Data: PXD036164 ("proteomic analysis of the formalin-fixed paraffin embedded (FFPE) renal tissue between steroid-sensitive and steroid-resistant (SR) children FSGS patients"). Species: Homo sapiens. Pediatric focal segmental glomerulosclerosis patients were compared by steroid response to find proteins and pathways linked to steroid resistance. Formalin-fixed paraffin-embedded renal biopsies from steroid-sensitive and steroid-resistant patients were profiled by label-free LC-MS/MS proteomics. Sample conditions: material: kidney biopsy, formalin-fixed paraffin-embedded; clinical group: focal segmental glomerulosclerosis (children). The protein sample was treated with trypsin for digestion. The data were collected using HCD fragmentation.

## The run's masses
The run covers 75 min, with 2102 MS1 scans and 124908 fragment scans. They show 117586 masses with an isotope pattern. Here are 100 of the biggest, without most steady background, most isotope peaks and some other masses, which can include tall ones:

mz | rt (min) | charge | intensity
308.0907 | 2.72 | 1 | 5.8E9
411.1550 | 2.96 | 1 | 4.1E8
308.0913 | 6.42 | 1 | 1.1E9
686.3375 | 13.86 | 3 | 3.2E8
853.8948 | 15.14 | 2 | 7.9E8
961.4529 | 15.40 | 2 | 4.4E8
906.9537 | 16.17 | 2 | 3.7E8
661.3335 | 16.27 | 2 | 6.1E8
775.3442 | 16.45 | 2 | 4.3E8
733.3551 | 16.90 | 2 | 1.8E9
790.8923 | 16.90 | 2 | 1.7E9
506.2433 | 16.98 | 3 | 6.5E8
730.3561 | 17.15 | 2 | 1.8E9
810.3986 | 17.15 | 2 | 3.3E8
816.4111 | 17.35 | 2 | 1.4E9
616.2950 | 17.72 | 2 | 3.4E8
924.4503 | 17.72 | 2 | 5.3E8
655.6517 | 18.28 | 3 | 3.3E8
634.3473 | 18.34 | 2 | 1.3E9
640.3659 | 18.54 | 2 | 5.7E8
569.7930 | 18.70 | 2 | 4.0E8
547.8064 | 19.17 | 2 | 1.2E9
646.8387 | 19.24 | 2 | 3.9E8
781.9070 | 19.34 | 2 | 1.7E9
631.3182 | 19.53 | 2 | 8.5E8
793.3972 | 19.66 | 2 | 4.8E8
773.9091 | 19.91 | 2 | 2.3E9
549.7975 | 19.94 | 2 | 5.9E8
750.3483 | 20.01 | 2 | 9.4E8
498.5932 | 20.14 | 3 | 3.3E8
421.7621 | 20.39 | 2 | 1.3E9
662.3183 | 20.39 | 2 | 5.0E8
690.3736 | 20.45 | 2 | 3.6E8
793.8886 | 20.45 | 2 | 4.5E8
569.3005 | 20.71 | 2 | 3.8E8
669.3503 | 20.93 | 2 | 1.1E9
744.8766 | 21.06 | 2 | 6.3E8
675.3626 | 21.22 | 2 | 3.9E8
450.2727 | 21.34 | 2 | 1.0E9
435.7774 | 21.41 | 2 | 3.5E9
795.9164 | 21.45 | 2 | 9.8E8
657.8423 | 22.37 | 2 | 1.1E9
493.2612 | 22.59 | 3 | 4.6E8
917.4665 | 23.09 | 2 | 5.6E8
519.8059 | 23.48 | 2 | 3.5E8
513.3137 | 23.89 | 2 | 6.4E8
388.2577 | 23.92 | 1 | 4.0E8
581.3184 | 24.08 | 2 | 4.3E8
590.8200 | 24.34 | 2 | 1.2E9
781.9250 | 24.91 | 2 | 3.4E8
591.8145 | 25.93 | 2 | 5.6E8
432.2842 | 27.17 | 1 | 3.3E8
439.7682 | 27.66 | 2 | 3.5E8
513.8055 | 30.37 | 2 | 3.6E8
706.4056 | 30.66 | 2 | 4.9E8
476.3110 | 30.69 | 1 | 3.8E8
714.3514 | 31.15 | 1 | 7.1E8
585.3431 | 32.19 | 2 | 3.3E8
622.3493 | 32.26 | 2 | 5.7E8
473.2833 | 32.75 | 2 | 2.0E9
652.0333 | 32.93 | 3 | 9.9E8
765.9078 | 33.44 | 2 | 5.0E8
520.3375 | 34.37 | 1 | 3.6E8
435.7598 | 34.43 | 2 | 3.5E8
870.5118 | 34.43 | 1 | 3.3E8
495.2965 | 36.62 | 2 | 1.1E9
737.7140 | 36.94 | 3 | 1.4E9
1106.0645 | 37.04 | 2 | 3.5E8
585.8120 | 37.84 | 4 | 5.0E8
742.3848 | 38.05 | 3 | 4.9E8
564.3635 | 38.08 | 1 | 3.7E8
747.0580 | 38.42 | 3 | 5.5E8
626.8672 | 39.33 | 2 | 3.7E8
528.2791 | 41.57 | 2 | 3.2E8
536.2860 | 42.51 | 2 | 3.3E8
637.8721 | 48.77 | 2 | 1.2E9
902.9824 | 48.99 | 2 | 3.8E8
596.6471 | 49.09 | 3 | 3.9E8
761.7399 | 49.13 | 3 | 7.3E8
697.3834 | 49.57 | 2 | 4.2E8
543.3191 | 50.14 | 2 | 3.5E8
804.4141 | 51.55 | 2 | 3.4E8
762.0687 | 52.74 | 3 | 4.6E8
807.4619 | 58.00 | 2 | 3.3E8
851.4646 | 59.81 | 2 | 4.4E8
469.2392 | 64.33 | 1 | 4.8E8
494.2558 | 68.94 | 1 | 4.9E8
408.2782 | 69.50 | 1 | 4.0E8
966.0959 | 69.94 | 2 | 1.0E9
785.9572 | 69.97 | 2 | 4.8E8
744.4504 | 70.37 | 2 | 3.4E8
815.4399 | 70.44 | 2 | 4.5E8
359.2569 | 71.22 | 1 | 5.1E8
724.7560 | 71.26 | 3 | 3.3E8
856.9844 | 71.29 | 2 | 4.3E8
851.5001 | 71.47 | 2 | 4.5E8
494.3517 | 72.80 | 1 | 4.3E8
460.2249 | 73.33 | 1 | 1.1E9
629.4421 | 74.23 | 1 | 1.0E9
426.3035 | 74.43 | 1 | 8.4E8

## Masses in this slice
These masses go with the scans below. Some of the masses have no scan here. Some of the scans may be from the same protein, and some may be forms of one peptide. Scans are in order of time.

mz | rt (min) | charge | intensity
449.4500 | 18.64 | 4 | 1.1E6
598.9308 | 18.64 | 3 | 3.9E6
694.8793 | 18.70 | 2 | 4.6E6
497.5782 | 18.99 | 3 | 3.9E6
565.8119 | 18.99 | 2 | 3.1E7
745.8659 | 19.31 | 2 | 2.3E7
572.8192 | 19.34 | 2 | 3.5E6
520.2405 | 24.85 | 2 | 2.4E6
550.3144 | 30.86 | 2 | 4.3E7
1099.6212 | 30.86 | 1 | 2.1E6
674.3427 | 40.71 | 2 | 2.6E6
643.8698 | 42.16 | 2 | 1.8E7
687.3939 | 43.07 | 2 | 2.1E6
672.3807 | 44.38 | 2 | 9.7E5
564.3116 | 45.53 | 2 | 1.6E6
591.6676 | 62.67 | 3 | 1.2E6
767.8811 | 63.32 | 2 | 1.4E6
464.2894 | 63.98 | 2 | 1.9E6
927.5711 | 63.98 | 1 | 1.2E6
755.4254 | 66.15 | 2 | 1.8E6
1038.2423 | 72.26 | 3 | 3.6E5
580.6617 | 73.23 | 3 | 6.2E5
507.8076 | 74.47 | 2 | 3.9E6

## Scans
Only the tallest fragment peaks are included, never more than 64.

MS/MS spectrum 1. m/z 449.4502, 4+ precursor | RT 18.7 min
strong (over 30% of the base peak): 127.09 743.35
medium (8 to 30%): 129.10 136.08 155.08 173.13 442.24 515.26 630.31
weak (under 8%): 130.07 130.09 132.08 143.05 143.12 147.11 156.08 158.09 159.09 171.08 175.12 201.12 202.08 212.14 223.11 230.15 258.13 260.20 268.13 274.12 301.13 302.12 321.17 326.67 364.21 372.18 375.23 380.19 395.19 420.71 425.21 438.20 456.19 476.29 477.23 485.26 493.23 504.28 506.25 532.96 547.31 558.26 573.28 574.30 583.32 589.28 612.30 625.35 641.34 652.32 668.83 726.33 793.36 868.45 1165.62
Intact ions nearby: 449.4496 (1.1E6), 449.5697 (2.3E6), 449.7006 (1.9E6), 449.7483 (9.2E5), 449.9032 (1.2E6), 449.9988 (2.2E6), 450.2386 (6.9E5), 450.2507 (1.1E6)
Proposed peptide: DWQSYYYHHPQDR
Reliability: 0.90
Source protein: Heterogeneous nuclear ribonucleoprotein U-like protein 2 (HNRNPUL2, Q1KMD3)
Identified fragments:
175.12 y1
515.26 y4
258.13 y4^2+
652.32 y5
326.67 y5^2+
395.19 y6^2+
558.26 y8^2+
302.12 b2
158.09 y1-NH3
274.12 a2
136.08 immonium Y
159.09 immonium W

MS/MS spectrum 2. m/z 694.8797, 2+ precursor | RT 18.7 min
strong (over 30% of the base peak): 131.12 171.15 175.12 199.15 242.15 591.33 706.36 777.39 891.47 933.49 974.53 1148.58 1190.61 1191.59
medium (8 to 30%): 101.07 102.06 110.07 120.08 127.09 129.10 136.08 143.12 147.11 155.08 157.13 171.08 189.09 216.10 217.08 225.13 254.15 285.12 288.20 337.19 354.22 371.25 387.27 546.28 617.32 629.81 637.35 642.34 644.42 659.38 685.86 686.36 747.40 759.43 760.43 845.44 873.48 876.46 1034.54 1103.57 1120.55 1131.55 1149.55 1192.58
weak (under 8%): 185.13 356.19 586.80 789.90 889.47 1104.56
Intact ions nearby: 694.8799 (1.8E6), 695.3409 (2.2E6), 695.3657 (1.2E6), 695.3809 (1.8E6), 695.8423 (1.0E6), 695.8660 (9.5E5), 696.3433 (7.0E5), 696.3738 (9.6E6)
Proposed peptide: VVSETNDTK(+27.99)VLR
Reliability: 0.90
Source protein: Keratin, type I cytoskeletal 18 (KRT18, P05783) (or a close relative)
Identified fragments:
175.12 y1
288.20 y2
387.27 y3
644.42 y5
759.43 y6
873.48 y7
974.53 y8
1103.57 y9
1190.61 y10
199.15 b2
586.80 y10-H2O^2+
171.15 a2
685.86 p-H2O^2+
686.36 p-NH3^2+
102.06 immonium E

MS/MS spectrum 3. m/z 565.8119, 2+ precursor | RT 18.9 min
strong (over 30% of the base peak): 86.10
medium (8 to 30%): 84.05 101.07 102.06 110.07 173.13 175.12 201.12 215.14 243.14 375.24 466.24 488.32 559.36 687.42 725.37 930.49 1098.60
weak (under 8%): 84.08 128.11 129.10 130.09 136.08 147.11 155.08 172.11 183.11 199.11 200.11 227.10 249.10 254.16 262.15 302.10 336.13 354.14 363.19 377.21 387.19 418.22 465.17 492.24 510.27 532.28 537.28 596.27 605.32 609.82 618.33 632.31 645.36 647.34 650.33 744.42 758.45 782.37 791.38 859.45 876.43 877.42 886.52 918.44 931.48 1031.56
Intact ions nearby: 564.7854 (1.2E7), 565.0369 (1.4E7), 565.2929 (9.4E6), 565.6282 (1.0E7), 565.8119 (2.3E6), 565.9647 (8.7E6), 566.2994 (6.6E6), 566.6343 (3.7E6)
Proposed peptide: VTADVINAAEK
Reliability: 0.99
Source protein: D-3-phosphoglycerate dehydrogenase (PHGDH, O43175)
Identified fragments:
147.11 y1
532.28 y5
645.36 y6
744.42 y7
859.45 y8
930.49 y9
1031.56 y10
201.12 b2
387.19 b4
129.10 y1-H2O
130.09 y1-NH3
183.11 b2-H2O
173.13 a2
84.05 immonium E-H2O
84.08 immonium K-NH3
86.10 immonium L/I
102.06 immonium E
Likely also present: LESEHPDQAQAILSR, charge 3, m/z 565.29; its peaks: y1 175.12, b2 243.14, y2 262.15, y3 375.24, y4 488.32, y5 559.36, b5 596.27, y6 687.42, y7 758.45, y8 886.52

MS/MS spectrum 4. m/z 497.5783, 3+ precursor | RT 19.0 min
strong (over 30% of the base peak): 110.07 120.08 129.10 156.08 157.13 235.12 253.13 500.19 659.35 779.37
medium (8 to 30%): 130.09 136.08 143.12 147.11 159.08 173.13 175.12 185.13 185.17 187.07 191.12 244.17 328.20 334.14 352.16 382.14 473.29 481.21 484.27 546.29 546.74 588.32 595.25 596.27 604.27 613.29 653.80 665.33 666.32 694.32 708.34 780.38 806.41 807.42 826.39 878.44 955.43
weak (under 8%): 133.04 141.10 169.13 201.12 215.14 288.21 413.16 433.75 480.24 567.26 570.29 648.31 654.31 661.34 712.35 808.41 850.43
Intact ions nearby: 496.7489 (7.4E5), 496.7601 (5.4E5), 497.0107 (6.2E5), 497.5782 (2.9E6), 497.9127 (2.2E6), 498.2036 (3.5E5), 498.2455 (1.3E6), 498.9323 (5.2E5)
Proposed peptide: ALVDHENVISC(+57.02)PH
Reliability: 0.99
Source protein: D-3-phosphoglycerate dehydrogenase (PHGDH, O43175)
Identified fragments:
156.08 y1
253.13 y2
413.16 y3
500.19 y4
613.29 y5
712.35 y6
826.39 y7
955.43 y8
546.74 y9^2+
604.27 y10^2+
653.80 y11^2+
185.13 b2
665.33 b6
779.37 b7
878.44 b8
235.12 y2-H2O
157.13 a2
173.13 internal-IS-CO
201.12 internal-IS
352.16 internal-VDH
382.14 internal-DHE
110.07 immonium H
133.04 immonium C(cam)

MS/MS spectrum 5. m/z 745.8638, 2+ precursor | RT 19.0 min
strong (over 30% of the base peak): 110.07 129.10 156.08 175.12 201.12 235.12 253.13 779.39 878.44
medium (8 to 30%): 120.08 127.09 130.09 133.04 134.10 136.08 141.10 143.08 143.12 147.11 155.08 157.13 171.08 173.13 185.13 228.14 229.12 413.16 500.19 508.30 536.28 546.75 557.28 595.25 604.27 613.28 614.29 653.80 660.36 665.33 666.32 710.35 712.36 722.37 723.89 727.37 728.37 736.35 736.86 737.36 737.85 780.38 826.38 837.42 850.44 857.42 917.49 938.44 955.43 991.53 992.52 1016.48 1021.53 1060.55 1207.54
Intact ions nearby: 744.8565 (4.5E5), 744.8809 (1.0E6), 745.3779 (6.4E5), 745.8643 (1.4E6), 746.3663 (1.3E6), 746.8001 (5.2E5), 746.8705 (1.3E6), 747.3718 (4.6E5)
Same neutral mass as scan 4, at another charge and at about the same time. Recurring here: that scan's y4, y5, y6, y7, y8, y9^2+, y10^2+ and y11^2+.
Proposed peptide: ALVDHENVISC(+57.02)PH
Reliability: 0.99
Source protein: D-3-phosphoglycerate dehydrogenase (PHGDH, O43175)
Identified fragments:
156.08 y1
253.13 y2
413.16 y3
500.19 y4
613.28 y5
712.36 y6
826.38 y7
955.43 y8
546.75 y9^2+
1207.54 y10
604.27 y10^2+
653.80 y11^2+
710.35 y12^2+
185.13 b2
536.28 b5
665.33 b6
878.44 b8
991.53 b9
235.12 y2-H2O
1060.55 b10-H2O
157.13 a2
736.86 p-H2O^2+
737.36 p-NH3^2+
173.13 internal-IS-CO
201.12 internal-IS
110.07 immonium H
133.04 immonium C(cam)

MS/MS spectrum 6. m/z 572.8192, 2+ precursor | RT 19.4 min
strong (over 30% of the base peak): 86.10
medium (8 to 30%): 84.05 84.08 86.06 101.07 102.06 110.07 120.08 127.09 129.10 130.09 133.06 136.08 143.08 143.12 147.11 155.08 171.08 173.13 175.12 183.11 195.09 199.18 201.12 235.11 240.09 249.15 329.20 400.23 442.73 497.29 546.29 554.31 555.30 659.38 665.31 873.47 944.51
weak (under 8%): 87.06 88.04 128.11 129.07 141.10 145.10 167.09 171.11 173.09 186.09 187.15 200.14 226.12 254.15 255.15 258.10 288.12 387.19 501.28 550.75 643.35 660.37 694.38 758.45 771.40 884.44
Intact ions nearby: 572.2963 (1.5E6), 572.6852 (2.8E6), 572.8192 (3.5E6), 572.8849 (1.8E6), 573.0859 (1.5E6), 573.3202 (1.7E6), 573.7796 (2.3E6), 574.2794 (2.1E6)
Relative to scan 3, this peptide measures about 14.01 Da heavier. Recurring here: scan 3's b2, b4 and y1. Moved by the same mass: that scan's y5 to 546.29, y6 to 659.38, y7 to 758.45, y8 to 873.47, y9 to 944.51.
Proposed peptide: VTADVINAAE(+14.02)K
Reliability: 0.85
Runners-up: other (0.15)
Source protein: D-3-phosphoglycerate dehydrogenase (PHGDH, O43175)
Identified fragments:
147.11 y1
546.29 y5
659.38 y6
758.45 y7
873.47 y8
944.51 y9
201.12 b2
387.19 b4
129.10 y1-H2O
130.09 y1-NH3
183.11 b2-H2O
254.15 b3-H2O
173.13 a2
288.12 internal-TAD
84.08 immonium K-NH3
86.10 immonium L/I
87.06 immonium N
88.04 immonium D

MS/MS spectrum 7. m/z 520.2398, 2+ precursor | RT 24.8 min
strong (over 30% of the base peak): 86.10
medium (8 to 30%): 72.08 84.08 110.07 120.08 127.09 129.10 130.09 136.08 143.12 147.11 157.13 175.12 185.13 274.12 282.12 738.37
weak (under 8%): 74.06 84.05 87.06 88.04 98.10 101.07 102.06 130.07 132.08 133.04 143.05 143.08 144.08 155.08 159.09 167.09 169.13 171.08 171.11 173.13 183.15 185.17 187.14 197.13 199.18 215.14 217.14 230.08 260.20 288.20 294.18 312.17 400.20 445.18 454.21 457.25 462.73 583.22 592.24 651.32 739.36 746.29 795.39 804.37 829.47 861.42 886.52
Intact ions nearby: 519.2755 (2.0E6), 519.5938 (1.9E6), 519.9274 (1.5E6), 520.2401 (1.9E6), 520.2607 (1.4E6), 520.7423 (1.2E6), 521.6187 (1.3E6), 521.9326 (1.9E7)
Proposed peptide: DWSH(+57.02)YFK
Reliability: 0.75
Runners-up: other (0.25)
Source protein: Keratin, type I cytoskeletal 18 (KRT18, P05783) (or a close relative), if the peptide is right
Identified fragments:
147.11 y1
294.18 y2
457.25 y3
651.32 y4
738.37 y5
462.73 y6^2+
583.22 b4
746.29 b5
129.10 y1-H2O
130.09 y1-NH3
454.21 y6-NH3^2+
88.04 a1
274.12 a2
445.18 internal-SH(+57.02)Y
84.08 immonium K-NH3
110.07 immonium H
120.08 immonium F
136.08 immonium Y
159.09 immonium W

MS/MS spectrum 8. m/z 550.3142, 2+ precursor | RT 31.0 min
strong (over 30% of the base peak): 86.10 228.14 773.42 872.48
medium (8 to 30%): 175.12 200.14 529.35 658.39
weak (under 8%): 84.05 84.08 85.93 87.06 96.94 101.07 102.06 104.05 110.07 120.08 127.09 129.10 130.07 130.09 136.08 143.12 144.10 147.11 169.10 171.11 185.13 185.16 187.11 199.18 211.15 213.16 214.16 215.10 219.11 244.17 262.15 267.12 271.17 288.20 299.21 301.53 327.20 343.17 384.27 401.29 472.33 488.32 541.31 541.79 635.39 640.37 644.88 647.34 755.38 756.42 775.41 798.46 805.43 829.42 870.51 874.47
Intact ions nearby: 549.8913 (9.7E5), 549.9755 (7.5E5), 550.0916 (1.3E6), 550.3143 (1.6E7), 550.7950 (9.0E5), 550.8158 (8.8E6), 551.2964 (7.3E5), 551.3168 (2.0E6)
Proposed peptide: GGIVDEGALLR
Reliability: 0.99
Source protein: D-3-phosphoglycerate dehydrogenase (PHGDH, O43175)
Identified fragments:
175.12 y1
288.20 y2
401.29 y3
472.33 y4
529.35 y5
658.39 y6
773.42 y7
872.48 y8
228.14 b3
327.20 b4
271.17 y2-NH3
384.27 y3-NH3
640.37 y6-H2O
87.06 a2
200.14 a3
299.21 a4
541.31 p-H2O^2+
143.12 internal-GI-CO
171.11 internal-GI
185.16 internal-IV-CO
187.11 internal-VD-CO
213.16 internal-IV
215.10 internal-VD
84.05 immonium E-H2O
86.10 immonium L/I
102.06 immonium E

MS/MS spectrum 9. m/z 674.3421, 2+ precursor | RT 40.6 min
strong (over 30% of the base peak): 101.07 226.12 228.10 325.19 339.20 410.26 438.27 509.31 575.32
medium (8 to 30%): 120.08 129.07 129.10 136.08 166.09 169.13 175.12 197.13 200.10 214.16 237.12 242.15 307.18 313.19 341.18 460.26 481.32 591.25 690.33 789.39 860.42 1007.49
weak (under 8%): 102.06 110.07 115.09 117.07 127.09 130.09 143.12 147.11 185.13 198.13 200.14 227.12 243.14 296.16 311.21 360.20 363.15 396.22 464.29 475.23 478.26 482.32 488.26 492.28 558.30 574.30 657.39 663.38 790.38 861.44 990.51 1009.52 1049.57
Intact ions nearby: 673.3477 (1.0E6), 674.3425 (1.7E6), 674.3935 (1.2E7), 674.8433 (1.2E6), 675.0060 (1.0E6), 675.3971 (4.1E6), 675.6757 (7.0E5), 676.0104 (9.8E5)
Proposed peptide: (+27.99)-AQIFANTVDNAR
Reliability: 0.85
Runners-up: other (0.15)
Source protein: Keratin, type I cytoskeletal 18 (KRT18, P05783) (or a close relative)
Identified fragments:
175.12 y1
360.20 y3
475.23 y4
574.30 y5
789.39 y7
860.42 y8
1007.49 y9
228.10 b2
341.18 b3
488.26 b4
200.10 a2
313.19 a3
460.26 a4
101.07 immonium Q
120.08 immonium F

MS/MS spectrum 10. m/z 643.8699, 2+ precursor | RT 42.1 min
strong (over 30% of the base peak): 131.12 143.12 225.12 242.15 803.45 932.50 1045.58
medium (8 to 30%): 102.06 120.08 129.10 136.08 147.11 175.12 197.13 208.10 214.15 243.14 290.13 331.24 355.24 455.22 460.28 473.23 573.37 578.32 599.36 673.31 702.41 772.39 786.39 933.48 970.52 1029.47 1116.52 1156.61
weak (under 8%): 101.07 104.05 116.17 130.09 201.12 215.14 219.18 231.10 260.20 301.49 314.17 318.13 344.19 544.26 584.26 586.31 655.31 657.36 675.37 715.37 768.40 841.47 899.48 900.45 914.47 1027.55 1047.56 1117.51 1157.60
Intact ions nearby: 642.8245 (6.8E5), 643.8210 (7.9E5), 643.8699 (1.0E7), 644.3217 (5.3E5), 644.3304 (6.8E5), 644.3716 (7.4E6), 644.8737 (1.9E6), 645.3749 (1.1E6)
Proposed peptide: LQLETEIEALK
Reliability: 0.99
Source protein: Keratin, type I cytoskeletal 18 (KRT18, P05783) (or a close relative)
Identified fragments:
147.11 y1
260.20 y2
331.24 y3
460.28 y4
573.37 y5
702.41 y6
803.45 y7
932.50 y8
1045.58 y9
242.15 b2
355.24 b3
129.10 y1-H2O
130.09 y1-NH3
1156.61 y10-NH3
578.32 y10-H2O^2+
225.12 b2-NH3
214.15 a2
231.10 internal-ET
314.17 internal-IEA
344.19 internal-LET
473.23 internal-LETE
101.07 immonium Q
102.06 immonium E

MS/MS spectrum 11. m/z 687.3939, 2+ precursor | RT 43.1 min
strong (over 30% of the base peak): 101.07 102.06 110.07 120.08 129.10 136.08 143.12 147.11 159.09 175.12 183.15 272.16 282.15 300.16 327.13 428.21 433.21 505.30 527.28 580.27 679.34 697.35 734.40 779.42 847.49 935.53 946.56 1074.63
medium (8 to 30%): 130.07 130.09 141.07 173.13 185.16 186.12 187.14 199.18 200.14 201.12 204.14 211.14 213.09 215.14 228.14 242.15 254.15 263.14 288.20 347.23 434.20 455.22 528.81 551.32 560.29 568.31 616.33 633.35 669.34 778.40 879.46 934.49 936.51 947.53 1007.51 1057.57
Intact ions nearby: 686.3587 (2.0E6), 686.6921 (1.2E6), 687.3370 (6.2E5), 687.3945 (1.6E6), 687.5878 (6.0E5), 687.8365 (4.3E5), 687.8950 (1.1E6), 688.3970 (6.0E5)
Proposed peptide: (+27.99)-GTIQVITQGTSLK
Reliability: 0.75
Runners-up: other (0.25)
Source protein: D-3-phosphoglycerate dehydrogenase (PHGDH, O43175), if the peptide is right
Identified fragments:
147.11 y1
347.23 y3
505.30 y5
633.35 y6
734.40 y7
847.49 y8
946.56 y9
1074.63 y10
300.16 b3
428.21 b4
527.28 b5
129.10 y1-H2O
130.09 y1-NH3
616.33 y6-NH3
1057.57 y10-NH3
528.81 y10-H2O^2+
282.15 b3-H2O
272.16 a3
101.07 immonium Q

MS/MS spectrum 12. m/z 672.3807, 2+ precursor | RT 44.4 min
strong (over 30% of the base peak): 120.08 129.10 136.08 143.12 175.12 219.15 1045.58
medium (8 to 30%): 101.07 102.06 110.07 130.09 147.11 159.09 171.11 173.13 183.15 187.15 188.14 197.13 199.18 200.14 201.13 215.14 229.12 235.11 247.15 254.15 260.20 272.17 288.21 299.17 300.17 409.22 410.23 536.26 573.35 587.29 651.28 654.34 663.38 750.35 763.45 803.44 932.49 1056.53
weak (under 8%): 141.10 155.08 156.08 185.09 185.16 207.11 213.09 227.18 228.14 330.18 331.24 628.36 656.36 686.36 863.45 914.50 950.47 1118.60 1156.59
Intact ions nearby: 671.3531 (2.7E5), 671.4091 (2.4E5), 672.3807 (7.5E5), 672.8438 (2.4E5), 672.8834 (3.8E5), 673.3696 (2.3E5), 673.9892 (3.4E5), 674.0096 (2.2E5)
Relative to scan 10, this peptide measures about 57.02 Da heavier. The peaks in common include that scan's y1, y2, y3, y7, y8 and y9. Moved by the same mass: scan 10's b2 to 299.17.
Proposed peptide: (+57.02)-LQLETEIEALK
Reliability: 0.90
Source protein: Keratin, type I cytoskeletal 18 (KRT18, P05783) (or a close relative)
Identified fragments:
147.11 y1
260.20 y2
331.24 y3
803.44 y7
932.49 y8
1045.58 y9
171.11 b1
299.17 b2
129.10 y1-H2O
130.09 y1-NH3
914.50 y8-H2O
143.12 a1
663.38 p-H2O^2+
101.07 immonium Q
102.06 immonium E

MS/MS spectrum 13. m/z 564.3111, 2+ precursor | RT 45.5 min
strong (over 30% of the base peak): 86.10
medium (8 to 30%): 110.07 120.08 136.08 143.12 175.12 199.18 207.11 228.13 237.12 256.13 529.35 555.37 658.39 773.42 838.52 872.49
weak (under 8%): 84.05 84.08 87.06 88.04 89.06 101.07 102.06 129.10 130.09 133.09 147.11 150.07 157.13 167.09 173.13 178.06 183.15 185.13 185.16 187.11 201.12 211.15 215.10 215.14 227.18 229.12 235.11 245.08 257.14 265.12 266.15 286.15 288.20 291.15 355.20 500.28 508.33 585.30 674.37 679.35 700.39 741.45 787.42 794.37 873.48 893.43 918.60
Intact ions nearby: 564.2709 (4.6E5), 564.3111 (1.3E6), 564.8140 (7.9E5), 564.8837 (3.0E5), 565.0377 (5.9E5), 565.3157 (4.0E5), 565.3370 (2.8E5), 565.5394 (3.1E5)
Against scan 8, the neutral mass is about 27.99 Da heavier. The peaks in common include scan 8's y1, y2, y5, y6, y7 and y8. Shifted by that mass: scan 8's b3 to 256.13, b4 to 355.20.
Proposed peptide: (+27.99)-GGIVDEGALLR
Reliability: 0.80
Runners-up: other (0.20)
Source protein: D-3-phosphoglycerate dehydrogenase (PHGDH, O43175), if the peptide is right
Identified fragments:
175.12 y1
288.20 y2
529.35 y5
658.39 y6
773.42 y7
872.49 y8
256.13 b3
355.20 b4
228.13 a3
157.13 internal-AL-CO
185.13 internal-AL
199.18 internal-LL-CO
215.10 internal-VD
227.18 internal-LL
245.08 internal-DE
84.05 immonium E-H2O
86.10 immonium L/I
88.04 immonium D
102.06 immonium E

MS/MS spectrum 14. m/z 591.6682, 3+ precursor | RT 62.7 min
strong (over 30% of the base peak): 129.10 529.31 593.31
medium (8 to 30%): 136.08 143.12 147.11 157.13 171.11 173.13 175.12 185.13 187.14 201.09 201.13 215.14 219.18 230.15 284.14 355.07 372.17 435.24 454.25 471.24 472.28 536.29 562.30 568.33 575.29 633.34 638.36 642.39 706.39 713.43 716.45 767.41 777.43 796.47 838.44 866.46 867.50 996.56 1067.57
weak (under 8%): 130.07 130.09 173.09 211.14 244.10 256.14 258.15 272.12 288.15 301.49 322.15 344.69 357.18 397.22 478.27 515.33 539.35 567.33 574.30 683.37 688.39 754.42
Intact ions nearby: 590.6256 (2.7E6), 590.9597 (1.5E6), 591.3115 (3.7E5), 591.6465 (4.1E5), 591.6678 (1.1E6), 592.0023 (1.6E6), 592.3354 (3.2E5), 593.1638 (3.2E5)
Proposed peptide: TKPWIGLAEALGTLM(+15.99)R
Reliability: 0.99
Source protein: D-3-phosphoglycerate dehydrogenase (PHGDH, O43175)
Identified fragments:
175.12 y1
322.15 y2
435.24 y3
536.29 y4
593.31 y5
706.39 y6
777.43 y7
574.30 y11^2+
230.15 b2
796.47 b7
867.50 b8
996.56 b9
1067.57 b10
529.31 y5-CH4SO
575.29 y5-H2O
288.15 y5-H2O^2+
642.39 y6-CH4SO
688.39 y6-H2O
344.69 y6-H2O^2+
397.22 internal-PWI
567.33 internal-PWIGL

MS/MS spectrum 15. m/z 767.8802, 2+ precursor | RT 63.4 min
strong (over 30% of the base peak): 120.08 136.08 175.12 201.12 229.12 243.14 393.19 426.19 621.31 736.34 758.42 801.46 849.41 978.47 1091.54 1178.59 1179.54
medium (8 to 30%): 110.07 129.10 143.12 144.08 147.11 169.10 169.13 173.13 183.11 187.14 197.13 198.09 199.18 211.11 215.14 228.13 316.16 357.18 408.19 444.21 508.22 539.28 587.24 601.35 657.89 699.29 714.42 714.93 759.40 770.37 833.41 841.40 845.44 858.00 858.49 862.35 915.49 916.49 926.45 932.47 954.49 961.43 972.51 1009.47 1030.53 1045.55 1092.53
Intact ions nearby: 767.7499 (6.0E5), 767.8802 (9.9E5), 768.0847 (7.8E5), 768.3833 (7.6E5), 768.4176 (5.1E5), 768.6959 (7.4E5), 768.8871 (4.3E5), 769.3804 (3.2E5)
Proposed peptide: (+27.99)-TVQSLEIDLDSMR
Reliability: 0.85
Runners-up: other (0.15)
Source protein: Keratin, type I cytoskeletal 18 (KRT18, P05783) (or a close relative)
Identified fragments:
175.12 y1
393.19 y3
508.22 y4
621.31 y5
736.34 y6
849.41 y7
978.47 y8
1091.54 y9
1178.59 y10
229.12 b2
357.18 b3
444.21 b4
961.43 y8-NH3
211.11 b2-H2O
426.19 b4-H2O
539.28 b5-H2O
201.12 a2
215.14 internal-LE-CO
228.13 internal-VQ
243.14 internal-LE

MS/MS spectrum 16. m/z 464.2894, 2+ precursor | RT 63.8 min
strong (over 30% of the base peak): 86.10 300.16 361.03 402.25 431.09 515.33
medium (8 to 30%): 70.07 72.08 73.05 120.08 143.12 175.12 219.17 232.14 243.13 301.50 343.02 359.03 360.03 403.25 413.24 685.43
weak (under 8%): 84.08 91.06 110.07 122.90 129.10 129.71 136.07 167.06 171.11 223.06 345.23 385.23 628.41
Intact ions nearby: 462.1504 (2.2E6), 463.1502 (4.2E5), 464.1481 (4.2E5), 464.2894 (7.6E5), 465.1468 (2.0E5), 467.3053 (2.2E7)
Proposed peptide: (+27.99)-TLGILGLGR
Reliability: 0.85
Runners-up: (+27.99)-TLGIIGLGR (0.05)
Source protein: D-3-phosphoglycerate dehydrogenase (PHGDH, O43175) (or a close relative)
Identified fragments (first sequence):
175.12 y1
232.14 y2
345.23 y3
402.25 y4
515.33 y5
628.41 y6
685.43 y7
243.13 b2
300.16 b3
413.24 b4
143.12 internal-LG-CO
171.11 internal-LG
86.10 immonium L/I

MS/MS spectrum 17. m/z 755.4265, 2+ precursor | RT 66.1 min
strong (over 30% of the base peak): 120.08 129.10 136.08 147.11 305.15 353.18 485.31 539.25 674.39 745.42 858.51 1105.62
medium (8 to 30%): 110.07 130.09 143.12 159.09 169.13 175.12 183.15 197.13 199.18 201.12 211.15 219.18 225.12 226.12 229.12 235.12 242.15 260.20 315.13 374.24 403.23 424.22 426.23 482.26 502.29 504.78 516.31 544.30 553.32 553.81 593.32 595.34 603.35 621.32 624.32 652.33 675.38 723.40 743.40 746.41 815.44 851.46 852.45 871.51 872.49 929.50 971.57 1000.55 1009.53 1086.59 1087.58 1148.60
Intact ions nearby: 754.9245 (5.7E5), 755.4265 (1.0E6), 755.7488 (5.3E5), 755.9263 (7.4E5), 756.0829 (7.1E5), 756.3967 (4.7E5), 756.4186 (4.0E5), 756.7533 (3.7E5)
Proposed peptide: (-17.03)-QLQADILAATQNLK
Reliability: 0.99
Source protein: Transmembrane protein 119 (TMEM119, Q4V9L6)
Identified fragments:
147.11 y1
260.20 y2
374.24 y3
502.29 y4
603.35 y5
674.39 y6
745.42 y7
858.51 y8
971.57 y9
225.12 b2
353.18 b3
424.22 b4
539.25 b5
652.33 b6
129.10 y1-H2O
130.09 y1-NH3
197.13 a2
746.41 p-H2O^2+

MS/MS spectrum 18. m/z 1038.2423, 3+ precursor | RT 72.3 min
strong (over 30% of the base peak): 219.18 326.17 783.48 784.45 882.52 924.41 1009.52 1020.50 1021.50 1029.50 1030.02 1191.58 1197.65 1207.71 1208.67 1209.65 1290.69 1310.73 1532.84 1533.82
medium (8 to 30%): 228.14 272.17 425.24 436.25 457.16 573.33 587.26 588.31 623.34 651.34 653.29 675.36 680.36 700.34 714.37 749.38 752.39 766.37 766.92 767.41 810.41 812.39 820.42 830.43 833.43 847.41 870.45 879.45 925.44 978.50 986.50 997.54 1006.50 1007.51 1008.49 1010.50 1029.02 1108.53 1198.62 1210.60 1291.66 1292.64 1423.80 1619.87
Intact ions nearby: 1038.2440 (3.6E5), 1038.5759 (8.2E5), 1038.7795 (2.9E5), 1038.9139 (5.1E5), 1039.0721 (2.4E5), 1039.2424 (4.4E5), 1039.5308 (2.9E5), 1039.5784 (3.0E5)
Proposed peptide: unknown

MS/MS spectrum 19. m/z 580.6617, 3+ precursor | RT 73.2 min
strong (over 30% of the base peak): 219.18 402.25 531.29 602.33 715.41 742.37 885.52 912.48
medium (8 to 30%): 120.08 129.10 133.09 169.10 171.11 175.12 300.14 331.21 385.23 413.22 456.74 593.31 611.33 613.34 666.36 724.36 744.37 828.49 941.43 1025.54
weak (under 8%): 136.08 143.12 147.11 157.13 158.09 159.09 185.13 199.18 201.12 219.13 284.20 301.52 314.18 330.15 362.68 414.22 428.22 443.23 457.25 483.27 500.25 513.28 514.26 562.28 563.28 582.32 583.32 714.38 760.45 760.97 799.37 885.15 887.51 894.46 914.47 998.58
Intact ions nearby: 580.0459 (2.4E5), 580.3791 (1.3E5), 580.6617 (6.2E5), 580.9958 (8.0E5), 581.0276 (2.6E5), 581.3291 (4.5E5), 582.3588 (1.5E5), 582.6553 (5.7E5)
Proposed peptide: PAMLPTMIGLLAEAGVR
Reliability: 0.99
Source protein: D-3-phosphoglycerate dehydrogenase (PHGDH, O43175)
Identified fragments:
175.12 y1
331.21 y3
402.25 y4
531.29 y5
602.33 y6
715.41 y7
828.49 y8
885.52 y9
169.10 b2
300.14 b3
413.22 b4
611.33 b6
742.37 b7
912.48 b9
158.09 y1-NH3
314.18 y3-NH3
513.28 y5-H2O
514.26 y5-NH3
593.31 b6-H2O
724.36 b7-H2O
894.46 b9-H2O
385.23 a4
714.38 a7
143.12 internal-IG-CO
157.13 internal-LA-CO
171.11 internal-IG
185.13 internal-LA
284.20 internal-IGL
330.15 internal-PTM
443.23 internal-MLPT
500.25 internal-PTMIG
613.34 internal-PTMIGL

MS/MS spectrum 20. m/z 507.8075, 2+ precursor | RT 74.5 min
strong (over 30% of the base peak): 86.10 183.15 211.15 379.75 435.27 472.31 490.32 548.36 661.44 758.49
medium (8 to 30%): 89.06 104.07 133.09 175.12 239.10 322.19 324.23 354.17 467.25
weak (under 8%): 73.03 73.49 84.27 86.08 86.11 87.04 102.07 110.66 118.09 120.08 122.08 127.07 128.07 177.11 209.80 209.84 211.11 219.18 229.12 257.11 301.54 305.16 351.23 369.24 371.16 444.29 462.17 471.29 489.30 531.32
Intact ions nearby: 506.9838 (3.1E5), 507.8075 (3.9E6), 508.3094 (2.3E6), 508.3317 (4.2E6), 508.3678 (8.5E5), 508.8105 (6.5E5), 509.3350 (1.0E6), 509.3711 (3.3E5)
Proposed peptide: (+27.99)-DLPLLLFR
Reliability: 0.85
Runners-up: other (0.15)
Source protein: D-3-phosphoglycerate dehydrogenase (PHGDH, O43175)
Identified fragments:
175.12 y1
322.19 y2
435.27 y3
548.36 y4
661.44 y5
758.49 y6
379.75 y6^2+
257.11 b2
354.17 b3
467.25 b4
305.16 y2-NH3
239.10 b2-H2O
229.12 a2
183.15 internal-LP-CO
211.15 internal-LP
324.23 internal-LPL
86.10 immonium L/I
120.08 immonium F

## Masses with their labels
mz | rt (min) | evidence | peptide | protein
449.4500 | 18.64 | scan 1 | DWQSYYYHHPQDR | HNRNPUL2
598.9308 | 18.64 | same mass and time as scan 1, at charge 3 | DWQSYYYHHPQDR | HNRNPUL2
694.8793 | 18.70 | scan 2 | VVSETNDTK(+27.99)VLR | KRT18 (or a close relative)
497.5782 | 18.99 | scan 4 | ALVDHENVISC(+57.02)PH | PHGDH
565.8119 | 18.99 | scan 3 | VTADVINAAEK | PHGDH
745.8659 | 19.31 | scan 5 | ALVDHENVISC(+57.02)PH | PHGDH
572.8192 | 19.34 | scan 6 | VTADVINAAE(+14.02)K | PHGDH
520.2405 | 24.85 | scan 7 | DWSH(+57.02)YFK (uncertain) | KRT18 (or a close relative), if the peptide is right
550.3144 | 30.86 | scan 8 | GGIVDEGALLR | PHGDH
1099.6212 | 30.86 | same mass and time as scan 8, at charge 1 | GGIVDEGALLR | PHGDH
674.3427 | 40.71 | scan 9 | (+27.99)-AQIFANTVDNAR | KRT18 (or a close relative)
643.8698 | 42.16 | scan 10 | LQLETEIEALK | KRT18 (or a close relative)
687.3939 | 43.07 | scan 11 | (+27.99)-GTIQVITQGTSLK (uncertain) | PHGDH, if the peptide is right
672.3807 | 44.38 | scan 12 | (+57.02)-LQLETEIEALK | KRT18 (or a close relative)
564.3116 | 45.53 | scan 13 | (+27.99)-GGIVDEGALLR (uncertain) | PHGDH, if the peptide is right
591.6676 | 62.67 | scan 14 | TKPWIGLAEALGTLM(+15.99)R | PHGDH
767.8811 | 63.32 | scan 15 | (+27.99)-TVQSLEIDLDSMR | KRT18 (or a close relative)
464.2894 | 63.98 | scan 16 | (+27.99)-TLGILGLGR | PHGDH (or a close relative)
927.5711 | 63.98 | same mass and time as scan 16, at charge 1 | (+27.99)-TLGILGLGR | PHGDH (or a close relative)
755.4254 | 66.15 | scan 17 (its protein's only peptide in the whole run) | (-17.03)-QLQADILAATQNLK | TMEM119 (rests on one peptide)
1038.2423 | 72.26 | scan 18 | unlabelled | -
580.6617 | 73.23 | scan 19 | PAMLPTMIGLLAEAGVR | PHGDH
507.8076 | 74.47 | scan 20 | (+27.99)-DLPLLLFR | PHGDH

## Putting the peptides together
- Scans 2, 9, 10, 12 and 15: 4 peptides of Keratin, type I cytoskeletal 18 (KRT18, P05783). These scans cover residues 138-149, 197-207, 302-314 and 418-429 of its 430 residues. Scan 7 may belong here too.
- Scans 3, 4, 5, 6, 8, 14, 16, 19 and 20: 7 peptides of D-3-phosphoglycerate dehydrogenase (PHGDH, O43175). These scans cover residues 59-69, 147-155, 237-247, 271-283, 329-344, 462-469 and 475-491 of its 533 residues. 1 of the peptides could also come from a close relative. Scans 11 and 13 may belong here too.